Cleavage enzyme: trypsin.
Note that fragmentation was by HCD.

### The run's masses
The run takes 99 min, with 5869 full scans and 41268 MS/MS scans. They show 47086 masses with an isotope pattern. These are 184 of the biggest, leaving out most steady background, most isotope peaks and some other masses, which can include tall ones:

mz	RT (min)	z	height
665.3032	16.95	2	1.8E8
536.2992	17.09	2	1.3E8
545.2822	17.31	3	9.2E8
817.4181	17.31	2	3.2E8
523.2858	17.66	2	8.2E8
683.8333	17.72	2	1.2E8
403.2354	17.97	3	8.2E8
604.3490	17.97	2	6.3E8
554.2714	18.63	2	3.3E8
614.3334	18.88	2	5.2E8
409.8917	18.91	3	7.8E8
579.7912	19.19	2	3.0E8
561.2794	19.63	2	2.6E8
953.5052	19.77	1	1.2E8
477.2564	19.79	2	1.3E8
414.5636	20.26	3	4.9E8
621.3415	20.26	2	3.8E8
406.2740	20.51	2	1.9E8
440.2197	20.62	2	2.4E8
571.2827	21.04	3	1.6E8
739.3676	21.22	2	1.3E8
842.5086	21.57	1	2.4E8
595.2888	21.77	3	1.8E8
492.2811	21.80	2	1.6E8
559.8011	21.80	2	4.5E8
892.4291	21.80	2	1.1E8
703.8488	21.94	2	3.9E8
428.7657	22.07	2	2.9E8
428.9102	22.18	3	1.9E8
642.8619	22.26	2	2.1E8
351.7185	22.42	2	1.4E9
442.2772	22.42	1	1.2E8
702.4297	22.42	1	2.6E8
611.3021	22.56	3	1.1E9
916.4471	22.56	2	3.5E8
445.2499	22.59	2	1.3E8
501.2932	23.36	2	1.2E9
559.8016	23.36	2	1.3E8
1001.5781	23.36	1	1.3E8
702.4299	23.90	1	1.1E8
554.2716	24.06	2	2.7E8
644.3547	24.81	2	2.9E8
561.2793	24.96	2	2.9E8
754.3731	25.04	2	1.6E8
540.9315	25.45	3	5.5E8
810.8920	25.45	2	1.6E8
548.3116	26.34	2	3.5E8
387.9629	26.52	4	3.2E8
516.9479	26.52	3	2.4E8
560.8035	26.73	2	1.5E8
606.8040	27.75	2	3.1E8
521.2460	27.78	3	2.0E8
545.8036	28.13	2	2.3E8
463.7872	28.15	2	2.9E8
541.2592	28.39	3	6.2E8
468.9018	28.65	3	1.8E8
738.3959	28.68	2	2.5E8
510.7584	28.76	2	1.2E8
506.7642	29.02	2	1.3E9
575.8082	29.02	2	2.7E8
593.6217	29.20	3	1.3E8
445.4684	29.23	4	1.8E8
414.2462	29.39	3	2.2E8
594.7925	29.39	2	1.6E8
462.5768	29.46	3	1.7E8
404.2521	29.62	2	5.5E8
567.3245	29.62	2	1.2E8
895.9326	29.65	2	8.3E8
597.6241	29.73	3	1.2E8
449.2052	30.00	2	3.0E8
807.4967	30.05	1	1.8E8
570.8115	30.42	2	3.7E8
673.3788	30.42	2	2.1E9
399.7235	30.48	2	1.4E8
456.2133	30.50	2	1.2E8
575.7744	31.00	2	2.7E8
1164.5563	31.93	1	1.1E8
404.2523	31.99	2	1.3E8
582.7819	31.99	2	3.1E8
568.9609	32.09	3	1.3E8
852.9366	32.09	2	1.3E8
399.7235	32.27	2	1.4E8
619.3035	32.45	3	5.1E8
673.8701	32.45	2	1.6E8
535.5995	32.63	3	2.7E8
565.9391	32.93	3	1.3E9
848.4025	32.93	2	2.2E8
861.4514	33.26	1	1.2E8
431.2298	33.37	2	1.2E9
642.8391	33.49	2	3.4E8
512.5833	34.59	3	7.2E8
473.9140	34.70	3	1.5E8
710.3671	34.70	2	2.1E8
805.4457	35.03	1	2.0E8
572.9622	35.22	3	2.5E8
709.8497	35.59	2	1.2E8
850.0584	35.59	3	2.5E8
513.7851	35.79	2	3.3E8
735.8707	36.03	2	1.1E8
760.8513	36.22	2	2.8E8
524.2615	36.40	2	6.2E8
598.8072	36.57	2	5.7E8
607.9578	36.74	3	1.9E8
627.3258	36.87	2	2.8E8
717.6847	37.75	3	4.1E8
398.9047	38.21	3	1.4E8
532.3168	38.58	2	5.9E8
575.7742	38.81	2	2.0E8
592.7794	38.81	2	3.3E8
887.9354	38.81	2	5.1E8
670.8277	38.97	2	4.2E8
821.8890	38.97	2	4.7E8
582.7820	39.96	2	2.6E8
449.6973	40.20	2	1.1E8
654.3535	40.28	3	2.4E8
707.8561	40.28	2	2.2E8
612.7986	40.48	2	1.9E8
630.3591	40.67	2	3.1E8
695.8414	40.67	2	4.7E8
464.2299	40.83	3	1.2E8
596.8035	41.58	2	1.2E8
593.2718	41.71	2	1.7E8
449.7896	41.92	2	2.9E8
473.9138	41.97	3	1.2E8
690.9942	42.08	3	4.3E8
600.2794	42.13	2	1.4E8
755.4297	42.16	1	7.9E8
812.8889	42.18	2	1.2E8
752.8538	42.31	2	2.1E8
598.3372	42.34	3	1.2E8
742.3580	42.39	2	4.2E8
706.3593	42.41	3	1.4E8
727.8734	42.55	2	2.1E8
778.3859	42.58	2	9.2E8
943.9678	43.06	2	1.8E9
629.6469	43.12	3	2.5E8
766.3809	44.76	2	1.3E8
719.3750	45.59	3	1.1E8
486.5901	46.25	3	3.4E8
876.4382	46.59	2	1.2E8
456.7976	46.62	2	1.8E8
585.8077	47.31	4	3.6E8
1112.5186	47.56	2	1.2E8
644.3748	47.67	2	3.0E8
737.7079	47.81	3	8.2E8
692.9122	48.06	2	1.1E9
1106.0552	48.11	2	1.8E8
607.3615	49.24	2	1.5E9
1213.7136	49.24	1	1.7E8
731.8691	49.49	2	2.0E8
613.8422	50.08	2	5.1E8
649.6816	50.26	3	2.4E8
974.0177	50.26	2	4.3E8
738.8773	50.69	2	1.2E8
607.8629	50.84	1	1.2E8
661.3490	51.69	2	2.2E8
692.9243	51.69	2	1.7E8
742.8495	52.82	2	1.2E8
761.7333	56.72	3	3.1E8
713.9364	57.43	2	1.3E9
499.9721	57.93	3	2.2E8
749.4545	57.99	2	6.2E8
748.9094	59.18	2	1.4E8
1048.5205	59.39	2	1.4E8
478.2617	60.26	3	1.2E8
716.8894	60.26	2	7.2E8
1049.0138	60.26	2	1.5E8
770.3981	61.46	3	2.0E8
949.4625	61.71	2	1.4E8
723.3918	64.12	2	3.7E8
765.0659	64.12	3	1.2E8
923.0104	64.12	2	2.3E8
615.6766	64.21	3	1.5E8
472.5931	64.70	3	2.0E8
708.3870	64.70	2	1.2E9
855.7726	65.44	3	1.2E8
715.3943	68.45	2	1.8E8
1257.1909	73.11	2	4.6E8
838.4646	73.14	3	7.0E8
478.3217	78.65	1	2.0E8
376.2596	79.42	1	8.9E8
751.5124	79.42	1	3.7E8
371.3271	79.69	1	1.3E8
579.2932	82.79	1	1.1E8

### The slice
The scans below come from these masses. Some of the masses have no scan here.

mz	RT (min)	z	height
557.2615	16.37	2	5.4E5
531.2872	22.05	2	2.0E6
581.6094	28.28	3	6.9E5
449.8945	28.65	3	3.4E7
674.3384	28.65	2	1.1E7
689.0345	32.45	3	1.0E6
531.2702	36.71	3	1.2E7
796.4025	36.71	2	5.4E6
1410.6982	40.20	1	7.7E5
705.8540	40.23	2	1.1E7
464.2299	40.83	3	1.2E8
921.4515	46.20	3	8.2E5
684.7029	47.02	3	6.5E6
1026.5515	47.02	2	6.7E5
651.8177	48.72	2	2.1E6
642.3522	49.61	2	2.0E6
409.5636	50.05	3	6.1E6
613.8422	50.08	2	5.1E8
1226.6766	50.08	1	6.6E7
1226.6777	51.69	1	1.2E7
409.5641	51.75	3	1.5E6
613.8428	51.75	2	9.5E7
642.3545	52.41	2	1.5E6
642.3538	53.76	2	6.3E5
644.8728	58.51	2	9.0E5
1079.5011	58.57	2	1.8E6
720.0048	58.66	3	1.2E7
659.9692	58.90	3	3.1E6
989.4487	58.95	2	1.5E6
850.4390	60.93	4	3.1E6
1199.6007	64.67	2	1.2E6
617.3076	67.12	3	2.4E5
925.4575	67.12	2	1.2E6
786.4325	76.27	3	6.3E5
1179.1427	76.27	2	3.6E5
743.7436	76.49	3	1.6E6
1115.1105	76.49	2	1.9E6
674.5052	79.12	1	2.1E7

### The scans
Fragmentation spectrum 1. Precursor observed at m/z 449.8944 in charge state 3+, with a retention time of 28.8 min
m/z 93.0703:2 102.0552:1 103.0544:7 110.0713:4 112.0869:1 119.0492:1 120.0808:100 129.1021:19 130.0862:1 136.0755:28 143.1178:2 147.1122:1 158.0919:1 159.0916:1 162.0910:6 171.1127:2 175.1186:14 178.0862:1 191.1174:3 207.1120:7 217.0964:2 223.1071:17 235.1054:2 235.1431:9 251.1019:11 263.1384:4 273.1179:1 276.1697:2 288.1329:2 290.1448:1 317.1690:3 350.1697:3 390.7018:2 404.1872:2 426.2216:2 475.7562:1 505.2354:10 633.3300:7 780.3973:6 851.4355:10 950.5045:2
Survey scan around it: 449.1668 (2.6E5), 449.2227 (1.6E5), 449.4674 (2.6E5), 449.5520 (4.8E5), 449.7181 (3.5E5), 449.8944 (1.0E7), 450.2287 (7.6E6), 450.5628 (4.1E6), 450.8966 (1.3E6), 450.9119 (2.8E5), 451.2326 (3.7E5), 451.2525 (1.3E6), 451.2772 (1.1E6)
Peptide call: FSYVAFKTNDR
Probability correct: 99%
Labelled peaks: 112.0869 immonium R-NH3; 120.0808 immonium F; 136.0755 immonium Y; 143.1178 internal VA-CO; 158.0919 y1-NH3; 171.1127 internal VA; 175.1186 y1; 207.1120 a2; 217.0964 b2-H2O; 223.1071 internal SY-CO; 235.1054 b2; 235.1431 internal YV-CO; 251.1019 internal SY; 263.1384 internal YV; 273.1179 y2-NH3; 276.1697 internal FK; 290.1448 y2; 317.1690 y5(2+); 350.1697 internal SYV; 390.7018 y6(2+); 404.1872 y3; 426.2216 y7(2+); 475.7562 y8(2+); 505.2354 y4; 633.3300 y5; 780.3973 y6; 851.4355 y7; 950.5045 y8

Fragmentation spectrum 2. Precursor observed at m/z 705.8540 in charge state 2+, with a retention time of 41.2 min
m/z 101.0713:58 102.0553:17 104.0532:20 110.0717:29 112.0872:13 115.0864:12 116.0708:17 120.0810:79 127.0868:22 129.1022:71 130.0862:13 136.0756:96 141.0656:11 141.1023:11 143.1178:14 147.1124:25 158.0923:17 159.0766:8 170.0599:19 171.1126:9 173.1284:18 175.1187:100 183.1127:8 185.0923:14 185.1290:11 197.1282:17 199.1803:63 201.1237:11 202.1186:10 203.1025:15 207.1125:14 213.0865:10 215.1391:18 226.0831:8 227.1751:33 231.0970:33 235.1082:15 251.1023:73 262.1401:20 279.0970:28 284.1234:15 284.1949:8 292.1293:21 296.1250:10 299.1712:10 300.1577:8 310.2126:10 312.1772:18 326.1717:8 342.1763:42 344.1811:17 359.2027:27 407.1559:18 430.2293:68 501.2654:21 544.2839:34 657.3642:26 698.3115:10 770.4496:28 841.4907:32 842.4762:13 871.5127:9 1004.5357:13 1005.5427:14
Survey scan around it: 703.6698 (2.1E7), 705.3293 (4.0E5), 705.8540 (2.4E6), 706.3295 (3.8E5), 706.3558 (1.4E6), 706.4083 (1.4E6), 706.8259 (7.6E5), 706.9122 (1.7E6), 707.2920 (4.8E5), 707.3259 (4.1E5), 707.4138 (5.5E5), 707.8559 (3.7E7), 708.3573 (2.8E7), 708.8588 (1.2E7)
Peptide call: DYQYALIGQPSR
Probability correct: 99%
Labelled peaks: 101.0713 immonium Q; 112.0872 immonium R-NH3; 136.0756 immonium Y; 158.0923 y1-NH3; 175.1187 y1; 251.1023 a2; 279.0970 b2; 284.1949 internal LIG; 299.1712 internal IGQ; 342.1763 y3-NH3; 359.2027 y3; 407.1559 b3; 544.2839 y5; 657.3642 y6; 770.4496 y7; 841.4907 y8

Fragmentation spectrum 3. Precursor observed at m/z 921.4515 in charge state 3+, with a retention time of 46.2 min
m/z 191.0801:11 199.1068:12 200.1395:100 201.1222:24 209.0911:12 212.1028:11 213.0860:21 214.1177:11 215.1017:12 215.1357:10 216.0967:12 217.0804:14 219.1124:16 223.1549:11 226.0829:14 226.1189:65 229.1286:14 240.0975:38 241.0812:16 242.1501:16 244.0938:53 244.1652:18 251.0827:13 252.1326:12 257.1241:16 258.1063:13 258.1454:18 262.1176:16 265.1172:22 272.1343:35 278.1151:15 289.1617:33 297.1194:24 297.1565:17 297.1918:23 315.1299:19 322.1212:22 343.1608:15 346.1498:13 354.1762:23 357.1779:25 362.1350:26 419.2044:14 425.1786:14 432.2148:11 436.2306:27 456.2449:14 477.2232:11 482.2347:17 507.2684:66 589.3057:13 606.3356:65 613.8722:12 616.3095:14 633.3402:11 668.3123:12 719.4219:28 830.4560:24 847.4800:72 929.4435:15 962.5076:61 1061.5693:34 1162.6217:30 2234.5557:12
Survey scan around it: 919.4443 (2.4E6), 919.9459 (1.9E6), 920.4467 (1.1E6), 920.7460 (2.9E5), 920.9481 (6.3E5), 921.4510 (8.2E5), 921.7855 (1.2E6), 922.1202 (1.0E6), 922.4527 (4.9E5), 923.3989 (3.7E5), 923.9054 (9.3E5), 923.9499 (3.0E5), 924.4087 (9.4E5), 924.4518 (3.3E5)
Peptide call: EPAKPQQQGQETDYTVDQLVAFNR
Probability correct: 90%
Labelled peaks: 199.1068 a2; 209.0911 b2-H2O; 272.1343 y2-NH3; 289.1617 y2; 297.1194 internal GQE-H2O; 297.1918 internal PAK; 315.1299 internal GQE; 343.1608 internal VDQ; 354.1762 internal PQQ; 357.1779 internal DQL; 419.2044 y3-NH3; 436.2306 y3; 456.2449 internal VDQL; 482.2347 internal PQQQ; 507.2684 y4; 589.3057 y5-NH3; 606.3356 y5; 633.3402 b6-H2O; 719.4219 y6; 830.4560 y7-NH3; 847.4800 y7; 962.5076 y8; 1061.5693 y9; 1162.6217 y10

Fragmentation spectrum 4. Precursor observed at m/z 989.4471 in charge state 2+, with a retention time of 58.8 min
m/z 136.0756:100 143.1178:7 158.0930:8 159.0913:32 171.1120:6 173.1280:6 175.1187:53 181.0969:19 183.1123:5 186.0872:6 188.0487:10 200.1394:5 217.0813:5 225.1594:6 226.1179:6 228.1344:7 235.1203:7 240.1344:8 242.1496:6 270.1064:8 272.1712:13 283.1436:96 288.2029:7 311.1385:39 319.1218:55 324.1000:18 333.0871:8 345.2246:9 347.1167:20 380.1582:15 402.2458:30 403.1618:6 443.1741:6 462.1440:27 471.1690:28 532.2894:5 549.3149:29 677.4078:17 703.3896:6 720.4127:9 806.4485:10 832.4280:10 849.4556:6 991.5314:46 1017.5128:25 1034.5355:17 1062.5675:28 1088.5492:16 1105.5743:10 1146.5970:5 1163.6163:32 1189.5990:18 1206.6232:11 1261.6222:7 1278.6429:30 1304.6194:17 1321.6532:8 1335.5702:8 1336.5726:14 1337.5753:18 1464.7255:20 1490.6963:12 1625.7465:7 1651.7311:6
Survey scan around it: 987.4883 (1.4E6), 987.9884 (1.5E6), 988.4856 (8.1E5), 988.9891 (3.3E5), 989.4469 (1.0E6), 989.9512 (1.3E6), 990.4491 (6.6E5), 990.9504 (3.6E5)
Peptide call: FYC(cam)WDTAGQEK(carb)FGGLR
Probability correct: 85%
Also possible: another sequence or form 15%
Labelled peaks: 136.0756 immonium Y; 143.1178 internal GL-CO; 158.0930 y1-NH3; 159.0913 immonium W; 171.1120 internal GL; 175.1187 y1; 186.0872 internal GQ; 217.0813 internal DT; 228.1344 internal GGL; 283.1436 a2; 288.2029 y2; 311.1385 b2; 319.1218 internal C(cam)W-CO; 324.1000 internal YC(cam); 345.2246 y3; 347.1167 internal C(cam)W; 402.2458 y4; 403.1618 internal WDT; 443.1741 a3; 462.1440 internal C(cam)WD; 471.1690 b3; 532.2894 y5-NH3; 549.3149 y5; 703.3896 y6-NH3; 720.4127 y6; 832.4280 y7-NH3; 849.4556 y7; 1017.5128 y9-NH3; 1034.5355 y9; 1088.5492 y10-NH3; 1105.5743 y10; 1189.5990 y11-NH3; 1206.6232 y11; 1304.6194 y12-NH3; 1321.6532 y12; 1490.6963 y13-NH3

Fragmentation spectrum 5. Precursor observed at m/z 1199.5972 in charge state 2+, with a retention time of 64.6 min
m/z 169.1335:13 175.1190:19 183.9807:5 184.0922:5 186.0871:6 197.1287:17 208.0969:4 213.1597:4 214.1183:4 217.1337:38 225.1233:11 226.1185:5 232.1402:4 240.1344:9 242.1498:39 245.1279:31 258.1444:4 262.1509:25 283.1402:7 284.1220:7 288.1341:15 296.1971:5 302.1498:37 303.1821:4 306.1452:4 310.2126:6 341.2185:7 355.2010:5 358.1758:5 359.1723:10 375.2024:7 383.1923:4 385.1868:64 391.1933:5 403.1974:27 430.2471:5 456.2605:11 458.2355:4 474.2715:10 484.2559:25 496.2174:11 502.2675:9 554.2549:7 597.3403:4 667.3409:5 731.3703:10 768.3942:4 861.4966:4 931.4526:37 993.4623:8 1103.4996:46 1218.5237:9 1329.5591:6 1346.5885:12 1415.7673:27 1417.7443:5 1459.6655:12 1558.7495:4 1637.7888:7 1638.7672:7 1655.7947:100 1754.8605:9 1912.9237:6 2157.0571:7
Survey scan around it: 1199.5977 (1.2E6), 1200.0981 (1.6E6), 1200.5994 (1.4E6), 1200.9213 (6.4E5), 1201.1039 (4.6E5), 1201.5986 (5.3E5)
Peptide call: LQPFGSLPVIQDGDYTLYESR
Probability correct: 60%
Also possible: LQPFGTVPVIQDGDYTLYESR 30%
Another sequence also explains some of the peaks.
Labelled peaks under the best match: 169.1335 internal PV-CO; 175.1190 y1; 197.1287 internal PV; 213.1597 internal VI; 225.1233 b2-NH3; 226.1185 internal QP; 240.1344 internal GSL-H2O; 242.1498 b2; 245.1279 y2-NH3; 258.1444 internal GSL; 262.1509 y2; 302.1498 internal PFG; 310.2126 internal LPV; 341.2185 internal VIQ; 391.1933 y3; 502.2675 internal PFGSL; 554.2549 y4; 667.3409 y5; 768.3942 y6; 931.4526 y7; 1103.4996 y9; 1218.5237 y10; 1329.5591 y11-NH3; 1346.5885 y11; 1459.6655 y12; 1558.7495 y13; 1637.7888 y14-H2O; 1638.7672 y14-NH3; 1655.7947 y14; 1912.9237 y17; 2157.0571 y19

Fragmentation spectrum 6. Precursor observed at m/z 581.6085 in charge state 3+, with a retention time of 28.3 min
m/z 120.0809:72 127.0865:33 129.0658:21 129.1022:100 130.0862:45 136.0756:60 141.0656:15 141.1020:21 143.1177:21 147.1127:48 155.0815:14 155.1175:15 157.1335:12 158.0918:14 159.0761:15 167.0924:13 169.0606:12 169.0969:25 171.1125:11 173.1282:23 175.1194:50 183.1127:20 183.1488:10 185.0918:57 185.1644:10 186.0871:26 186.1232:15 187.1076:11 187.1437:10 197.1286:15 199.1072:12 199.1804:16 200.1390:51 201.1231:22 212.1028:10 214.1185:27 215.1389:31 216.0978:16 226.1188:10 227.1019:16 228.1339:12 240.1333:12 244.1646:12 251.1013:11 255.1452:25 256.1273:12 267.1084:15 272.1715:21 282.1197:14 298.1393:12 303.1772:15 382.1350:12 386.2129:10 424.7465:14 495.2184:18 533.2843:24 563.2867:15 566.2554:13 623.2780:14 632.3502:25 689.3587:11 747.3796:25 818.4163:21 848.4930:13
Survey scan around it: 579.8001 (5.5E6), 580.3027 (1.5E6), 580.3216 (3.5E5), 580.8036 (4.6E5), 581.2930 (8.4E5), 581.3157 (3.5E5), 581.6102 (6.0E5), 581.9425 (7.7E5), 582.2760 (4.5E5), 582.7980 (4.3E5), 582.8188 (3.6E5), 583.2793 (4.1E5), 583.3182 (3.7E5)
Peptide call: HEDLAGSSQADVFNPR
Probability correct: 99%
Labelled peaks: 120.0809 immonium F; 158.0918 y1-NH3; 175.1194 y1; 216.0978 internal AGS; 255.1452 y2-NH3; 267.1084 b2; 272.1715 y2; 382.1350 b3; 386.2129 y3; 495.2184 b4; 533.2843 y4; 566.2554 b5; 623.2780 b6; 632.3502 y5; 747.3796 y6; 818.4163 y7

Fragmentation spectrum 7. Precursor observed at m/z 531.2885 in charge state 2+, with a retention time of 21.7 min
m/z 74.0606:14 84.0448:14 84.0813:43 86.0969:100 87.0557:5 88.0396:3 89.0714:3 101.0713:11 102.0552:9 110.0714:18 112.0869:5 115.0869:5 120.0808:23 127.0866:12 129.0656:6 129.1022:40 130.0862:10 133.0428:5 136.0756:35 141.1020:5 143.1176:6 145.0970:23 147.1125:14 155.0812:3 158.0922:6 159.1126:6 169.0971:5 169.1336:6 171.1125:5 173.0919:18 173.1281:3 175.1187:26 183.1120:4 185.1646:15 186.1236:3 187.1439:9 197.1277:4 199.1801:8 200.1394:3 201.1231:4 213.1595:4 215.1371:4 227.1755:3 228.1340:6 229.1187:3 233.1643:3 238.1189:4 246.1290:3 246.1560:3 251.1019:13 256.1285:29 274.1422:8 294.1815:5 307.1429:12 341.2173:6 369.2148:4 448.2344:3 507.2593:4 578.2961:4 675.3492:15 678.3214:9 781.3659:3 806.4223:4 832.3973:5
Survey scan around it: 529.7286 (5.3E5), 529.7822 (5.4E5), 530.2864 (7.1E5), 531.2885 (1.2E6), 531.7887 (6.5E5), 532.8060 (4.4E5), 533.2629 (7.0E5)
Peptide call: TATIPASLC(cam)K
Probability correct: 99%
Labelled peaks: 74.0606 a1; 84.0813 immonium K-NH3; 86.0969 immonium L/I; 129.1022 y1-H2O; 130.0862 y1-NH3; 133.0428 immonium C(cam); 145.0970 a2; 147.1125 y1; 155.0812 b2-H2O; 173.0919 b2; 256.1285 b3-H2O; 274.1422 b3; 307.1429 y2; 369.2148 b4-H2O; 507.2593 y4; 578.2961 y5; 675.3492 y6

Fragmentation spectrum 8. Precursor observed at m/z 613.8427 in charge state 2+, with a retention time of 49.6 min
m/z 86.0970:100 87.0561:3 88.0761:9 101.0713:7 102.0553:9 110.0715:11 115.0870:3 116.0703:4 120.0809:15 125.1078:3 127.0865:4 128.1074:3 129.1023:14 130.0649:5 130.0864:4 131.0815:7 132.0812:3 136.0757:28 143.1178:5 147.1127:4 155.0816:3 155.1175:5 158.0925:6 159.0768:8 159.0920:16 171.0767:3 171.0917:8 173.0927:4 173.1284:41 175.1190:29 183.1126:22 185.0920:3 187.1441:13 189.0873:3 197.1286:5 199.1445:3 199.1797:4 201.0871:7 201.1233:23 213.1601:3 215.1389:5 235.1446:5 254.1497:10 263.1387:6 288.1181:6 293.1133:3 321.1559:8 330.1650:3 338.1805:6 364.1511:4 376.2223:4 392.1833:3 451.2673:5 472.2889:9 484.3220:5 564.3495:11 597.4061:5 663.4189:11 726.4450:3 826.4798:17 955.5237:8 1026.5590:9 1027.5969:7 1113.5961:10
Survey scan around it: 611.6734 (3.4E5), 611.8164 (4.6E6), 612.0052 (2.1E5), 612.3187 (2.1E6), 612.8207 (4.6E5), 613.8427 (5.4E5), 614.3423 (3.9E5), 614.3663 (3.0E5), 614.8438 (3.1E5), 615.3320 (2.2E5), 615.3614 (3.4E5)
Peptide call: LSAEYVLLYR
Probability correct: 99%
Labelled peaks: 86.0970 immonium L/I; 102.0553 immonium E; 131.0815 internal SA-CO; 136.0757 immonium Y; 158.0925 y1-NH3; 159.0768 internal SA; 173.0927 internal AE-CO; 173.1284 a2; 175.1190 y1; 183.1126 b2-H2O; 201.0871 internal AE; 201.1233 b2; 213.1601 internal VL; 235.1446 internal YV-CO; 254.1497 b3-H2O; 263.1387 internal YV; 288.1181 internal SAE; 293.1133 internal EY; 321.1559 y2-NH3; 338.1805 y2; 364.1511 internal AEY; 376.2223 internal YVL; 392.1833 internal EYV; 451.2673 y3; 564.3495 y4; 663.4189 y5; 826.4798 y6; 955.5237 y7; 1026.5590 y8; 1113.5961 y9

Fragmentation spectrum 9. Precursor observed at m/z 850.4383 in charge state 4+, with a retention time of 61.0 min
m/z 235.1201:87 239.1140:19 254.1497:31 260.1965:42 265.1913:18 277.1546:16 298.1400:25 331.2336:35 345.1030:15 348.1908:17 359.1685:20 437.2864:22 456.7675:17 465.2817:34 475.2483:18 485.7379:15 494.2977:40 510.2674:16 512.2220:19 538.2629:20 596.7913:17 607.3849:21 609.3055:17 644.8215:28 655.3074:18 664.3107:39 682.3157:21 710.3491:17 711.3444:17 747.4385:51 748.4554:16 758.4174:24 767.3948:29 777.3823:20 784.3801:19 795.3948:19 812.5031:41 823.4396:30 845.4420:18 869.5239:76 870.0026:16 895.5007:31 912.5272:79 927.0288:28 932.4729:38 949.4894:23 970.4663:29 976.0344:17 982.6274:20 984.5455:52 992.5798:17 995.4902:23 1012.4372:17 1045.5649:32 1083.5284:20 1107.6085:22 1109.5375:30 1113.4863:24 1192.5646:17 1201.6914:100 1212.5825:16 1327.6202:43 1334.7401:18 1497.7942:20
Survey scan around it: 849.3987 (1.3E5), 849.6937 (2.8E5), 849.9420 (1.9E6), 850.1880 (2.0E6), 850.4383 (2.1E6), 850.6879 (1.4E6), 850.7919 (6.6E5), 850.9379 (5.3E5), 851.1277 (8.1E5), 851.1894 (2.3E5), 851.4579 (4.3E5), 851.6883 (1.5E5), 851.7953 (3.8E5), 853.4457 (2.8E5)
Peptide call: LSAEHGSLHKNTM(ox)FVPHYNLNANSIIYALK
Probability correct: 85%
Also possible: another sequence or form 15%
Labelled peaks: 254.1497 b3-H2O; 260.1965 y2; 331.2336 y3; 348.1908 internal IYA; 494.2977 y4; 510.2674 a5; 512.2220 internal PHYN; 538.2629 b5; 607.3849 y5; 664.3107 b7-H2O; 682.3157 b7; 777.3823 b8-H2O; 795.3948 b8; 992.5798 y9; 1201.6914 y11-H2O

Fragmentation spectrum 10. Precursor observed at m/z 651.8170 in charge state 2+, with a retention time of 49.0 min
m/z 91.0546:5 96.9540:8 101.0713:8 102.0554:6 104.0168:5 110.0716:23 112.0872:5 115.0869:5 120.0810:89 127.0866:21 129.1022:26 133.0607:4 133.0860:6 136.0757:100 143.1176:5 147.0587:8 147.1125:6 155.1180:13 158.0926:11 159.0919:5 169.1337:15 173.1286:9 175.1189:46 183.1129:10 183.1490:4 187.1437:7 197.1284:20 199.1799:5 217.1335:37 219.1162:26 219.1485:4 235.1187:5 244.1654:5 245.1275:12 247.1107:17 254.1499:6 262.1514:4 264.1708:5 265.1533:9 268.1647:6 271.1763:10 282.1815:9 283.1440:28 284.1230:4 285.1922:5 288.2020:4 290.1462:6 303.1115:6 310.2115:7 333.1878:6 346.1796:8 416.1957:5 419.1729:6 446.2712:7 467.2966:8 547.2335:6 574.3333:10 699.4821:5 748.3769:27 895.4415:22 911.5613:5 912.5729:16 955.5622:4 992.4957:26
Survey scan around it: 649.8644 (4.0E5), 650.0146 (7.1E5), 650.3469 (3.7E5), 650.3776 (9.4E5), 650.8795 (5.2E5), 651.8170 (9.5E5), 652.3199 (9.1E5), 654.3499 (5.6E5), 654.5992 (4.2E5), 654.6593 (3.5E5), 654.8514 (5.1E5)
Peptide call: YFPFC(pam)QIASR
Probability correct: 90%
Labelled peaks: 101.0713 immonium Q; 112.0872 immonium R-NH3; 120.0810 immonium F; 136.0757 immonium Y; 158.0926 y1-NH3; 175.1189 y1; 245.1275 y2-NH3; 262.1514 y2; 283.1440 a2; 303.1115 internal C(pam)Q; 333.1878 y3; 416.1957 internal C(pam)QI; 419.1729 internal PFC(pam); 446.2712 y4; 547.2335 internal PFC(pam)Q; 574.3333 y5; 748.3769 y6; 895.4415 y7; 992.4957 y8

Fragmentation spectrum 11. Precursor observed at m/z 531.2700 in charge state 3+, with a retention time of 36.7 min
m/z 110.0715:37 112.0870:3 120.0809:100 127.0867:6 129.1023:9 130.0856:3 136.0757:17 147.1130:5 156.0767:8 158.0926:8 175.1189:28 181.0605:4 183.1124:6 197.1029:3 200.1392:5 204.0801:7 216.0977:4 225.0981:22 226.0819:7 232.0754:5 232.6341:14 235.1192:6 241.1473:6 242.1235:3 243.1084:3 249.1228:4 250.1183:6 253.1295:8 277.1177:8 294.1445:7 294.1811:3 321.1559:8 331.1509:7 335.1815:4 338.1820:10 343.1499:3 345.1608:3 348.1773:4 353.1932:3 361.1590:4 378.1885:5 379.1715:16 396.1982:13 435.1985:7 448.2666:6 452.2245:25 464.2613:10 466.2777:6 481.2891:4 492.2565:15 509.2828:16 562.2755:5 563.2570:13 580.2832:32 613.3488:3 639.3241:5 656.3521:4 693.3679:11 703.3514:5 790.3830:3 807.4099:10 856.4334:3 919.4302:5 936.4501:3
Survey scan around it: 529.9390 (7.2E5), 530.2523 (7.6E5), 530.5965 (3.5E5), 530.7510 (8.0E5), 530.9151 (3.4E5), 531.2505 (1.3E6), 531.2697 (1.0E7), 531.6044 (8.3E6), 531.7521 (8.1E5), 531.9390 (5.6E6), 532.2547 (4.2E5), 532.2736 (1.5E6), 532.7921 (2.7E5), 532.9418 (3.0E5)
Peptide call: NIQVSHQEFSKM(ox)K
Probability correct: 90%
Labelled peaks: 110.0715 immonium H; 120.0809 immonium F; 129.1023 y1-H2O; 130.0856 y1-NH3; 147.1130 y1; 200.1392 a2; 277.1177 y2-NH3; 294.1445 y2; 338.1820 b3-H2O; 452.2245 internal QVSH; 492.2565 y4-NH3; 509.2828 y4; 639.3241 y5-NH3; 656.3521 y5; 790.3830 b7-NH3; 807.4099 b7; 919.4302 b8-NH3; 936.4501 b8

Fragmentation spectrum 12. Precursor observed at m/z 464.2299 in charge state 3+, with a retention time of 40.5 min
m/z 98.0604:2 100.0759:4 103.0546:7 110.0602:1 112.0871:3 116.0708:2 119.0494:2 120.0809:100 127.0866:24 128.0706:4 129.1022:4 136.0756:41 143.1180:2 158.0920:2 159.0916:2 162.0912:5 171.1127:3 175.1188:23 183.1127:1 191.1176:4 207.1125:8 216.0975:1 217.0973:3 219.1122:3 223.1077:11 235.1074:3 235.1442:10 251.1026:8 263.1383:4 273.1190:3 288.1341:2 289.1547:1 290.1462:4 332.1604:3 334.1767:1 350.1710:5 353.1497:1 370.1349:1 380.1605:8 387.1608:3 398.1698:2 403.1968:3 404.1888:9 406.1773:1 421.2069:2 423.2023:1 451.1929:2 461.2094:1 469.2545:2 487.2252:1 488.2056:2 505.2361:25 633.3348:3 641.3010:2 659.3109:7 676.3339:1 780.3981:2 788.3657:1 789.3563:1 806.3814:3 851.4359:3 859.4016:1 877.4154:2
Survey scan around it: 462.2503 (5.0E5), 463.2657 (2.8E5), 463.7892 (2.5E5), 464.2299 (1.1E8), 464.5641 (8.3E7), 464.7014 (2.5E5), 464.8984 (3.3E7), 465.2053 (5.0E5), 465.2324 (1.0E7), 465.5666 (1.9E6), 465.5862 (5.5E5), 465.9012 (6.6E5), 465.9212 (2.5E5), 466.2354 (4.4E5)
Peptide call: unidentified

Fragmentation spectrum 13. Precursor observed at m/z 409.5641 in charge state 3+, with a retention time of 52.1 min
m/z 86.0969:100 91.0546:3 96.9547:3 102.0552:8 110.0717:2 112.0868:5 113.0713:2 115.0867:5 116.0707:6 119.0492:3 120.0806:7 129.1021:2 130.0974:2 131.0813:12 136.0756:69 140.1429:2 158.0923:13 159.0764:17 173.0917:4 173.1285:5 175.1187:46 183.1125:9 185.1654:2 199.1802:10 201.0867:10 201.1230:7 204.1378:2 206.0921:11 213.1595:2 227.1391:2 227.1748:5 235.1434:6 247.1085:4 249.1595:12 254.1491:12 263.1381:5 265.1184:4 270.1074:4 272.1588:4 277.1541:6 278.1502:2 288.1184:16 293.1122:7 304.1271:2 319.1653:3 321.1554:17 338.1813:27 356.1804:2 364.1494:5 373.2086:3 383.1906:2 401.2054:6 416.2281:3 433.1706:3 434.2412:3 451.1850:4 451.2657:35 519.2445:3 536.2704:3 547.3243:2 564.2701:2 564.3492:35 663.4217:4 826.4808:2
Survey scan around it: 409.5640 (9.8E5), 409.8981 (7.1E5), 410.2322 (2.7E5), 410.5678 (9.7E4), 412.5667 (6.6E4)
Same neutral mass as scan 8, in a different charge state, but 3 min later. Shared peaks include that scan's b2, y1, y2, y3, y4, y5 and y6.
Peptide call: LSAEYVLLYR
Probability correct: 99%
Labelled peaks: 86.0969 immonium L/I; 102.0552 immonium E; 112.0868 immonium R-NH3; 131.0813 internal SA-CO; 136.0756 immonium Y; 158.0923 y1-NH3; 159.0764 internal SA; 173.0917 internal AE-CO; 173.1285 a2; 175.1187 y1; 183.1125 b2-H2O; 185.1654 internal VL-CO; 199.1802 internal LL-CO; 201.0867 internal AE; 201.1230 b2; 213.1595 internal VL; 227.1748 internal LL; 235.1434 internal YV-CO; 249.1595 internal LY-CO; 254.1491 b3-H2O; 263.1381 internal YV; 265.1184 internal EY-CO; 270.1074 internal SAE-H2O; 272.1588 b3; 277.1541 internal LY; 288.1184 internal SAE; 293.1122 internal EY; 321.1554 y2-NH3; 338.1813 y2; 364.1494 internal AEY; 373.2086 a4; 383.1906 b4-H2O; 401.2054 b4; 434.2412 y3-NH3; 451.1850 internal SAEY; 451.2657 y3; 536.2704 a5; 547.3243 y4-NH3; 564.2701 b5; 564.3492 y4; 663.4217 y5; 826.4808 y6

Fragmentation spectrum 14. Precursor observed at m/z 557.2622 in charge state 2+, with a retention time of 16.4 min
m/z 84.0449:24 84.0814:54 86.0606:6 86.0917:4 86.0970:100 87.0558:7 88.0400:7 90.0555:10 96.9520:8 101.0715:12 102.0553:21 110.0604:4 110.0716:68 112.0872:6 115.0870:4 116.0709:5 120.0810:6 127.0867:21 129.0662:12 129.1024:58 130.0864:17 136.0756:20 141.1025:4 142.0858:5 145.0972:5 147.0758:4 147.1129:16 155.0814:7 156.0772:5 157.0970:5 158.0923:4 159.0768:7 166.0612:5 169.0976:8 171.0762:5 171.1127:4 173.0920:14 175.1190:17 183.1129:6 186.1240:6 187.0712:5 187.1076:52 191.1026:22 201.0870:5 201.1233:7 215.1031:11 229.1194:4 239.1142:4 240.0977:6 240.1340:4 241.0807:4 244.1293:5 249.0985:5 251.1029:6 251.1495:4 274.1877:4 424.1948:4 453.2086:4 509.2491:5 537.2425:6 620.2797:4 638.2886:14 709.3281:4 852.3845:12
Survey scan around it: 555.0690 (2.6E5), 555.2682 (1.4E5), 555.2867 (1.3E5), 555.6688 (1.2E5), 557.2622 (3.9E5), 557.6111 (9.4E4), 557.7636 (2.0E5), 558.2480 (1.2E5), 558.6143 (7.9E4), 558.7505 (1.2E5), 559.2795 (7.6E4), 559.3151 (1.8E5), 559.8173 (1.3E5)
Peptide call: DVANHTVDATA
Probability correct: 99%
Labelled peaks: 87.0558 immonium N; 88.0400 a1; 90.0555 y1; 110.0716 immonium H; 173.0920 y2-H2O; 187.1076 a2; 191.1026 y2; 215.1031 b2; 244.1293 y3-H2O; 424.1948 internal ANHT; 453.2086 b9-H2O(2+); 509.2491 a5; 537.2425 b5; 620.2797 b6-H2O; 638.2886 b6; 852.3845 b8

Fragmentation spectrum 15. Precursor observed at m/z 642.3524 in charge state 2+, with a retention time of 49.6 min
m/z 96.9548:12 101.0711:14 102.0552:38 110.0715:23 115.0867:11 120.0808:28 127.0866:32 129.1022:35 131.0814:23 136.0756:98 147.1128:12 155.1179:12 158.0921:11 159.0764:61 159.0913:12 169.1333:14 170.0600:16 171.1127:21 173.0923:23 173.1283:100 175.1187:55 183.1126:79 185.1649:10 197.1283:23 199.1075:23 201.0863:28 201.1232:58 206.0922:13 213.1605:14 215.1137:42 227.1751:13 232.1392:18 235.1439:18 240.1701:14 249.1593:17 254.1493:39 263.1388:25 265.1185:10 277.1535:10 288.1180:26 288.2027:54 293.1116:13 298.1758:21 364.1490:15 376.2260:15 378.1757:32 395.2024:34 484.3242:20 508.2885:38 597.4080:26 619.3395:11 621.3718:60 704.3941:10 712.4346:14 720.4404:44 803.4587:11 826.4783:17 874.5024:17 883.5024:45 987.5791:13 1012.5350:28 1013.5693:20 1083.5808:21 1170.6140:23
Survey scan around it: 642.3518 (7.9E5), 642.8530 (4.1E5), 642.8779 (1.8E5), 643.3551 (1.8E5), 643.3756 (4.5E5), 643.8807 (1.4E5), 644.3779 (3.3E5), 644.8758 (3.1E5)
Peptide call: no reliable match

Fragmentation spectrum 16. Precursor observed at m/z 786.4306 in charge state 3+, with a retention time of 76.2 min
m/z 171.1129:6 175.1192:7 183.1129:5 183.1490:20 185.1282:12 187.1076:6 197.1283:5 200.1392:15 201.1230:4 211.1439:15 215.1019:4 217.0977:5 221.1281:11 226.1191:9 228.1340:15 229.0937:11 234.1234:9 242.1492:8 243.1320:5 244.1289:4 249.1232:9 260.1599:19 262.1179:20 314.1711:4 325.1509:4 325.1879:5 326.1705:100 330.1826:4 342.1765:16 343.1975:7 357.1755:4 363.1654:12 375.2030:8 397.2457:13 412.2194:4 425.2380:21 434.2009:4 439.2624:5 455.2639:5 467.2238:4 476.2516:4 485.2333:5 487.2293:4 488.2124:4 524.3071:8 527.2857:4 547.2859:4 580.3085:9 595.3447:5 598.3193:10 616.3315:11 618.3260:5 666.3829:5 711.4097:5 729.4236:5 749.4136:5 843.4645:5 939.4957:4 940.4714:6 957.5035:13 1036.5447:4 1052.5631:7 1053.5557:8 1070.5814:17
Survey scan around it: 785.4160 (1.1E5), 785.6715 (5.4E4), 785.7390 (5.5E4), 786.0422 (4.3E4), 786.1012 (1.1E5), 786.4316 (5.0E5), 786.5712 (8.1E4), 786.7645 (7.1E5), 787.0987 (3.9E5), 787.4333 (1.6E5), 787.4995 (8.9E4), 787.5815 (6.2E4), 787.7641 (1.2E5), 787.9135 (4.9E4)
Peptide call: LAGTSSVINNLPLDVVAATFNLQ
Probability correct: 90%
Labelled peaks: 185.1282 b2; 226.1191 internal AAT-H2O; 242.1492 b3; 243.1320 y2-NH3; 244.1289 internal AAT; 260.1599 y2; 314.1711 internal DVV; 325.1879 b4-H2O; 326.1705 internal PLD; 342.1765 internal INN; 343.1975 b4; 357.1755 y3-NH3; 363.1654 internal TFN; 375.2030 internal FNL; 412.2194 b5-H2O; 425.2380 internal PLDV; 434.2009 internal ATFN; 455.2639 internal INNL; 476.2516 internal TFNL; 524.3071 internal PLDVV; 595.3447 internal PLDVVA; 598.3193 b7-H2O; 616.3315 b7; 711.4097 b8-H2O; 729.4236 b8; 843.4645 b9; 939.4957 b10-H2O; 940.4714 b10-NH3; 957.5035 b10; 1052.5631 b11-H2O; 1053.5557 b11-NH3; 1070.5814 b11

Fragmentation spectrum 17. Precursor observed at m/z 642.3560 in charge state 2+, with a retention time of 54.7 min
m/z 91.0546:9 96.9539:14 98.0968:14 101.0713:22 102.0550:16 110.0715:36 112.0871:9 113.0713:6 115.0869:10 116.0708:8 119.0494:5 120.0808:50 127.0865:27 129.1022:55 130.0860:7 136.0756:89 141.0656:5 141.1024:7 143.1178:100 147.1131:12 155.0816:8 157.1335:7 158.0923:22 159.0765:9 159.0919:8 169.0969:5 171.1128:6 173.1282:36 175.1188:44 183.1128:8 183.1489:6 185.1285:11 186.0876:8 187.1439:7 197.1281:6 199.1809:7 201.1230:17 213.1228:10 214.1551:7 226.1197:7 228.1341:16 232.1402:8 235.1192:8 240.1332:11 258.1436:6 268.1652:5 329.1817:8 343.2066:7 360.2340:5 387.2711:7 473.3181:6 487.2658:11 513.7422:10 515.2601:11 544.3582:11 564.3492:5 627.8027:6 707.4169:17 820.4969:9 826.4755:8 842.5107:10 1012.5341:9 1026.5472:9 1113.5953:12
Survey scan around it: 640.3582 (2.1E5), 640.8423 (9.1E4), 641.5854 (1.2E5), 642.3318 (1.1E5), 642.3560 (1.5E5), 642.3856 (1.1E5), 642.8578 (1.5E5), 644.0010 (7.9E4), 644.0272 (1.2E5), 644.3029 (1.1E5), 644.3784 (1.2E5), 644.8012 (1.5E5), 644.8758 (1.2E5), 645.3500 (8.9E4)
Relative to scan 8, the neutral mass is about 57.03 Da heavier. The peaks in common include scan 8's y1, y4, y6, y8 and y9. Moved by the same mass: that scan's b2 to 258.1436.
Peptide call: (cam)-LSAEYVLLYR
Probability correct: 85%
Also possible: another sequence or form 15%
Labelled peaks: 102.0550 immonium E; 112.0871 immonium R-NH3; 136.0756 immonium Y; 143.1178 a1; 158.0923 y1-NH3; 171.1128 b1; 175.1188 y1; 240.1332 b2-H2O; 258.1436 b2; 329.1817 b3; 564.3492 y4; 826.4755 y6; 1026.5472 y8; 1113.5953 y9

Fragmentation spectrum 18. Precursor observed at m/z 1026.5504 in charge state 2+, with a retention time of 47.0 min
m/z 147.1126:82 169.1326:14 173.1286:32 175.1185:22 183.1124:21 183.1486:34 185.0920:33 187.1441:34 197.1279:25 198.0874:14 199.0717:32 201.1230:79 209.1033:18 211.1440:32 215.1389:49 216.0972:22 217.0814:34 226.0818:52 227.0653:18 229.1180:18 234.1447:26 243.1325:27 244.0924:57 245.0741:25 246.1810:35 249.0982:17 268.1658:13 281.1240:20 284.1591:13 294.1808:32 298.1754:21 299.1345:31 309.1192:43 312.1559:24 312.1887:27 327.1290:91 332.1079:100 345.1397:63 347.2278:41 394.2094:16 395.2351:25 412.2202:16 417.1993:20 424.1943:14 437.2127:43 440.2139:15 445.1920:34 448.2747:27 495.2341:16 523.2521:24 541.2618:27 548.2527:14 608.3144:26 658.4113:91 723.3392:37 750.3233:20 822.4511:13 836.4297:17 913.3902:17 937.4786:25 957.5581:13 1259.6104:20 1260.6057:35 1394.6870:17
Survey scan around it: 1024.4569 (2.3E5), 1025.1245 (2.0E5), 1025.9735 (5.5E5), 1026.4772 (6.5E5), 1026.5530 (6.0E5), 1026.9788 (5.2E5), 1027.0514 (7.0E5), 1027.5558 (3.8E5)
Peptide call: ENTLTLGTQHALDPLTTVK
Probability correct: 90%
Labelled peaks: 147.1126 y1; 216.0972 a2; 226.0818 b2-H2O; 227.0653 b2-NH3; 244.0924 b2; 246.1810 y2; 294.1808 internal PLT-H2O; 312.1887 internal PLT; 327.1290 b3-H2O; 345.1397 b3; 347.2278 y3; 424.1943 internal GTQH; 437.2127 internal HALD; 440.2139 b4-H2O; 448.2747 y4; 541.2618 b5-H2O; 658.4113 y6; 957.5581 y9; 1394.6870 b13

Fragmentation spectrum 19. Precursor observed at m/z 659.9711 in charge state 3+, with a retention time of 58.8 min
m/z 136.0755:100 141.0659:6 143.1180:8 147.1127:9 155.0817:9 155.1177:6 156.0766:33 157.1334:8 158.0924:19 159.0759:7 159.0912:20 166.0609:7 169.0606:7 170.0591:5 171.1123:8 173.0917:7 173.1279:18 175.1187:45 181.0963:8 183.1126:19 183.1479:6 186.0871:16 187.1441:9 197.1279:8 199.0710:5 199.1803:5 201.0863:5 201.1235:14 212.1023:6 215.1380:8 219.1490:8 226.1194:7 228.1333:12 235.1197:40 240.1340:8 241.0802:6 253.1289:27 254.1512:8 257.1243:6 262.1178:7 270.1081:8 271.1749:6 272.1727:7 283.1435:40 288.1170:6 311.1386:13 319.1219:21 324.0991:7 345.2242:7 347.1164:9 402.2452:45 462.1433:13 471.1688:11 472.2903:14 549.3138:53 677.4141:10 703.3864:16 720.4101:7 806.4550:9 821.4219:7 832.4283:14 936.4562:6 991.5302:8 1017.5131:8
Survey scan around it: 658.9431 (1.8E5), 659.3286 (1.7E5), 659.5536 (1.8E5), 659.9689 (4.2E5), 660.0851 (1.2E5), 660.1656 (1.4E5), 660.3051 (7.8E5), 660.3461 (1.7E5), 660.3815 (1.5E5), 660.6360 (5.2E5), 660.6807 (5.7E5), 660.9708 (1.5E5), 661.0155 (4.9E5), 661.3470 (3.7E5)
The same neutral mass and time as scan 4, whose b2, b3, y3, y4, y5 and y6 recur. So this is probably the same peptide, though this scan can't settle it alone.
Peptide call: no peptide assigned

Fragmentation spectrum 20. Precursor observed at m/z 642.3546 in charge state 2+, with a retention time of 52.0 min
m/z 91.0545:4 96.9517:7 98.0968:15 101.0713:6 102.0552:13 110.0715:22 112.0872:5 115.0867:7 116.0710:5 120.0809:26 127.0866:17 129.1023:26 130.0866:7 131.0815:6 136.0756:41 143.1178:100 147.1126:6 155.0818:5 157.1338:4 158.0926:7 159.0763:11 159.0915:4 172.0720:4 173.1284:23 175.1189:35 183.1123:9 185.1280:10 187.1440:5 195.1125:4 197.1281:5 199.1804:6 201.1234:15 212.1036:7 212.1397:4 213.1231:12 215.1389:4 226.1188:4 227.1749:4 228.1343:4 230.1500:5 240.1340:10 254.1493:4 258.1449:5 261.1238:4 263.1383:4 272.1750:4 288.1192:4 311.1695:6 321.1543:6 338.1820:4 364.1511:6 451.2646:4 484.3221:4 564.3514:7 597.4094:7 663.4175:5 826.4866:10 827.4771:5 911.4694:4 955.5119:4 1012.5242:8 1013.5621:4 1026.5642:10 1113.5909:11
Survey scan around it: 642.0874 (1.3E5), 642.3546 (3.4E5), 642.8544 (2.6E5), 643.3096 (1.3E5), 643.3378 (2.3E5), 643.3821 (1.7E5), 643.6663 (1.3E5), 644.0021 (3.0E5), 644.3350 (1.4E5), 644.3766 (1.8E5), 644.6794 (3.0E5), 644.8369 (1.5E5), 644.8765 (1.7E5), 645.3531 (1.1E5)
The same precursor as scan 17, but 3 min earlier. Recurring here: scan 17's b2, y1, y4, y6, y8 and y9.
Peptide call: (cam)-LSAEYVLLYR
Probability correct: 85%
Also possible: another sequence or form 15%
Labelled peaks: 102.0552 immonium E; 112.0872 immonium R-NH3; 131.0815 internal SA-CO; 136.0756 immonium Y; 143.1178 a1; 158.0926 y1-NH3; 159.0763 internal SA; 175.1189 y1; 199.1804 internal LL-CO; 227.1749 internal LL; 230.1500 a2; 240.1340 b2-H2O; 258.1449 b2; 263.1383 internal YV; 288.1192 internal SAE; 311.1695 b3-H2O; 321.1543 y2-NH3; 338.1820 y2; 364.1511 internal AEY; 451.2646 y3; 564.3514 y4; 663.4175 y5; 826.4866 y6; 955.5119 y7; 1026.5642 y8; 1113.5909 y9

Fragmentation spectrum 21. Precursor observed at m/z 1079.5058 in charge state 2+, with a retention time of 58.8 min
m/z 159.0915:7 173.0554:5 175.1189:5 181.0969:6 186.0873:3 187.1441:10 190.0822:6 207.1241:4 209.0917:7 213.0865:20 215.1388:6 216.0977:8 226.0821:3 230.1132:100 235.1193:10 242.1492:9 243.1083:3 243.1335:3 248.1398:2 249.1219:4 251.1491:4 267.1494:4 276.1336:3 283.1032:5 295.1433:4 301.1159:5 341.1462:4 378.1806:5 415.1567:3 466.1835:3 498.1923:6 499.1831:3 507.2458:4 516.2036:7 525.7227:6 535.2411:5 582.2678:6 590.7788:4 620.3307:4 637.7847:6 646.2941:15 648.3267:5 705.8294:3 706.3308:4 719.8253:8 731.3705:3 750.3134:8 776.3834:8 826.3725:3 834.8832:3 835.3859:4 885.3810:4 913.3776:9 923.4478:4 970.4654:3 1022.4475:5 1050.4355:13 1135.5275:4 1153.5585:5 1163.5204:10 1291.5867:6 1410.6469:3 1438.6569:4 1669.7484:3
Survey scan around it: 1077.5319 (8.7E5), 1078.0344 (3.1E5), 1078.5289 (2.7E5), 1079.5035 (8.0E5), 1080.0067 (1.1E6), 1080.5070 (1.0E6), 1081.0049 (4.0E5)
Peptide call: DGQNTPHYHLQFFTLEPN
Probability correct: 99%
Labelled peaks: 173.0554 b2; 186.0873 internal GQ; 187.1441 internal TL-CO; 207.1241 internal PH-CO; 213.0865 y2-NH3; 215.1388 internal TL; 216.0977 internal NT; 230.1132 y2; 235.1193 internal PH; 242.1492 internal LQ; 243.1083 internal QN; 243.1335 internal LE; 248.1398 internal QF-CO; 249.1219 internal FT; 251.1491 internal HL; 267.1494 internal FF-CO; 276.1336 internal QF; 283.1032 b3-H2O; 295.1433 internal FF; 301.1159 b3; 341.1462 y3-H2O; 415.1567 b4; 498.1923 b5-H2O; 516.2036 b5; 525.7227 b9(2+); 535.2411 internal PHYH; 582.2678 b10(2+); 637.7847 b11-NH3(2+); 646.2941 b11(2+); 648.3267 internal PHYHL; 719.8253 b12(2+); 750.3134 b7; 776.3834 internal PHYHLQ; 834.8832 b14-H2O(2+); 835.3859 b14-H2O(2+) isotope; 885.3810 a8; 913.3776 b8; 1022.4475 a9; 1050.4355 b9; 1135.5275 a10; 1163.5204 b10; 1291.5867 b11; 1410.6469 a12; 1438.6569 b12; 1669.7484 b14-NH3

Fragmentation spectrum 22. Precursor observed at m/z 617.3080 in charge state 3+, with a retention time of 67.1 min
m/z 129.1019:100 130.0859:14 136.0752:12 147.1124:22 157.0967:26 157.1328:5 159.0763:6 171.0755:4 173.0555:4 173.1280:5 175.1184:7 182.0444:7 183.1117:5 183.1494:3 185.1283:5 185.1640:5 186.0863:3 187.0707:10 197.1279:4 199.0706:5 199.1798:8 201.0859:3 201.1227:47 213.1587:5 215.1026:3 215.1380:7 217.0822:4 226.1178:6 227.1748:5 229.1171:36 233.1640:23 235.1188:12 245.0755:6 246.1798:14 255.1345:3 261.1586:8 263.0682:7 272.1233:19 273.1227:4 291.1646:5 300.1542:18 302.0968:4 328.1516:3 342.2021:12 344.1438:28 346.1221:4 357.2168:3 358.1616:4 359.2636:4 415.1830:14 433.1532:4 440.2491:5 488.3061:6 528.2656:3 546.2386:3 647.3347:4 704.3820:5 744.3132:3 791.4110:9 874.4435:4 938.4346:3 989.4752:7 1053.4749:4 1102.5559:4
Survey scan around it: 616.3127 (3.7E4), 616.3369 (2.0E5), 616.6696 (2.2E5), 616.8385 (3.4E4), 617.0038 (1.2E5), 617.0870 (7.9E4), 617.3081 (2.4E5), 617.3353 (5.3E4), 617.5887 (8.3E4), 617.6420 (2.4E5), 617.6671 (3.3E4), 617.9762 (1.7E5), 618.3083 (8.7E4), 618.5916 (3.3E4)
Peptide call: GVDLDALLDM(ox)STDELVK
Probability correct: 90%
Also possible: GVDLDALLDM(ox)STEDLVK 10%
Another sequence also explains some of the peaks.
Labelled peaks under the best match: 129.1019 a2; 130.0859 y1-NH3; 147.1124 y1; 157.0967 b2; 246.1798 y2; 272.1233 b3; 300.1542 internal LDA; 342.2021 internal LLD; 344.1438 internal DLD; 346.1221 internal TDE; 358.1616 internal DEL; 359.2636 y3; 415.1830 internal DLDA; 433.1532 internal STDE; 488.3061 y4; 704.3820 y6; 791.4110 y7; 874.4435 y8-CH4SO; 989.4752 y9-CH4SO; 1053.4749 y9; 1102.5559 y10-CH4SO

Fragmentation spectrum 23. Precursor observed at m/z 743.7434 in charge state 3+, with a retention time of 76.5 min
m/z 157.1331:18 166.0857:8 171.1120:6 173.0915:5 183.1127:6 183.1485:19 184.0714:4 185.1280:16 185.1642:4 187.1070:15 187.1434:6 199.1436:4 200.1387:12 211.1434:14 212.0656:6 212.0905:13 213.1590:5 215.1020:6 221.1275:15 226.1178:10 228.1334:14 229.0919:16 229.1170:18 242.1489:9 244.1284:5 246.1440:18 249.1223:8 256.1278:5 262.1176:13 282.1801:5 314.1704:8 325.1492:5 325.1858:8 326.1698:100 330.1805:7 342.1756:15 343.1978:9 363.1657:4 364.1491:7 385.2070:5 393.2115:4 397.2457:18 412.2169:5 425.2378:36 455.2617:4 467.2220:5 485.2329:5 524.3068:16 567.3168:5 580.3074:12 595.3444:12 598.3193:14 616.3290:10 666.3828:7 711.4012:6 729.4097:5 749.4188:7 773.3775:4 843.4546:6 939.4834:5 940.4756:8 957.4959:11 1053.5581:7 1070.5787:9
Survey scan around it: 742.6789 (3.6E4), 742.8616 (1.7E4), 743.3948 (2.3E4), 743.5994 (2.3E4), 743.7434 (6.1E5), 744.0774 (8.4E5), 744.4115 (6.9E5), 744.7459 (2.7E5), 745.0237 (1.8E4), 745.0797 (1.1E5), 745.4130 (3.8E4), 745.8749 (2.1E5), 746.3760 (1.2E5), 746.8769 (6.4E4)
Compared with scan 16, this peptide measures about 128.06 Da lighter. Recurring here: scan 16's b2, b3, b4, b7, b8, b9, b10 and b11.
Peptide call: LAGTSSVINNLPLDVVAATFNL
Probability correct: 90%
Labelled peaks: 157.1331 a2; 185.1280 b2; 226.1178 internal AAT-H2O; 228.1334 y2-H2O; 229.1170 y2-NH3; 242.1489 b3; 244.1284 internal AAT; 246.1440 y2; 314.1704 internal DVV; 325.1858 b4-H2O; 326.1698 internal PLD; 342.1756 internal INN; 343.1978 b4; 363.1657 internal TFN; 385.2070 internal DVVA; 393.2115 y3; 412.2169 b5-H2O; 425.2378 internal PLDV; 455.2617 internal INNL; 524.3068 internal PLDVV; 595.3444 internal PLDVVA; 598.3193 b7-H2O; 616.3290 b7; 711.4012 b8-H2O; 729.4097 b8; 843.4546 b9; 939.4834 b10-H2O; 940.4756 b10-NH3; 957.4959 b10; 1053.5581 b11-NH3; 1070.5787 b11

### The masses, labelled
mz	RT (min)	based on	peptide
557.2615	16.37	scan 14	DVANHTVDATA
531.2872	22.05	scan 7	TATIPASLC(cam)K
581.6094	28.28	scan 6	HEDLAGSSQADVFNPR
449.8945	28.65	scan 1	FSYVAFKTNDR
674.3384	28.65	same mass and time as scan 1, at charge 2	FSYVAFKTNDR
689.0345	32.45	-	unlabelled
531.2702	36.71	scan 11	NIQVSHQEFSKM(ox)K
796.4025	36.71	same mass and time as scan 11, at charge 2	NIQVSHQEFSKM(ox)K
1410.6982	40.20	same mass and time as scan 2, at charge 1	DYQYALIGQPSR
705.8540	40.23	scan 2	DYQYALIGQPSR
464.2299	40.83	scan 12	unlabelled
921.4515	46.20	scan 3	EPAKPQQQGQETDYTVDQLVAFNR
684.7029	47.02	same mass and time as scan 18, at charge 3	ENTLTLGTQHALDPLTTVK
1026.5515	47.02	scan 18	ENTLTLGTQHALDPLTTVK
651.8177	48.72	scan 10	YFPFC(pam)QIASR
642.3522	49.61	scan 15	unlabelled
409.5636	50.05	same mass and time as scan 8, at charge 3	LSAEYVLLYR
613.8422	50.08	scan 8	LSAEYVLLYR
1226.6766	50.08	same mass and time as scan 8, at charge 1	LSAEYVLLYR
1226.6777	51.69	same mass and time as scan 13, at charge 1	LSAEYVLLYR
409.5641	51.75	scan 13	LSAEYVLLYR
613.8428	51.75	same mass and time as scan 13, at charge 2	LSAEYVLLYR
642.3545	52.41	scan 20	(cam)-LSAEYVLLYR
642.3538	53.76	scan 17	(cam)-LSAEYVLLYR
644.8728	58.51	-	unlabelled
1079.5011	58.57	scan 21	DGQNTPHYHLQFFTLEPN
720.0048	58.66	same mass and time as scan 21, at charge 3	DGQNTPHYHLQFFTLEPN
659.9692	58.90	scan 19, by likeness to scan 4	FYC(cam)WDTAGQEK(carb)FGGLR
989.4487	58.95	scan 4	FYC(cam)WDTAGQEK(carb)FGGLR
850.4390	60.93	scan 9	LSAEHGSLHKNTM(ox)FVPHYNLNANSIIYALK
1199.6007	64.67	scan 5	LQPFGSLPVIQDGDYTLYESR (uncertain)
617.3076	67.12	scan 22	GVDLDALLDM(ox)STDELVK
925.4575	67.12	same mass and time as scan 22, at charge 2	GVDLDALLDM(ox)STDELVK
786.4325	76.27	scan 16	LAGTSSVINNLPLDVVAATFNLQ
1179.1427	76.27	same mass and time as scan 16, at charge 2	LAGTSSVINNLPLDVVAATFNLQ
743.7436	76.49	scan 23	LAGTSSVINNLPLDVVAATFNL
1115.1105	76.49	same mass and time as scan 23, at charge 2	LAGTSSVINNLPLDVVAATFNL
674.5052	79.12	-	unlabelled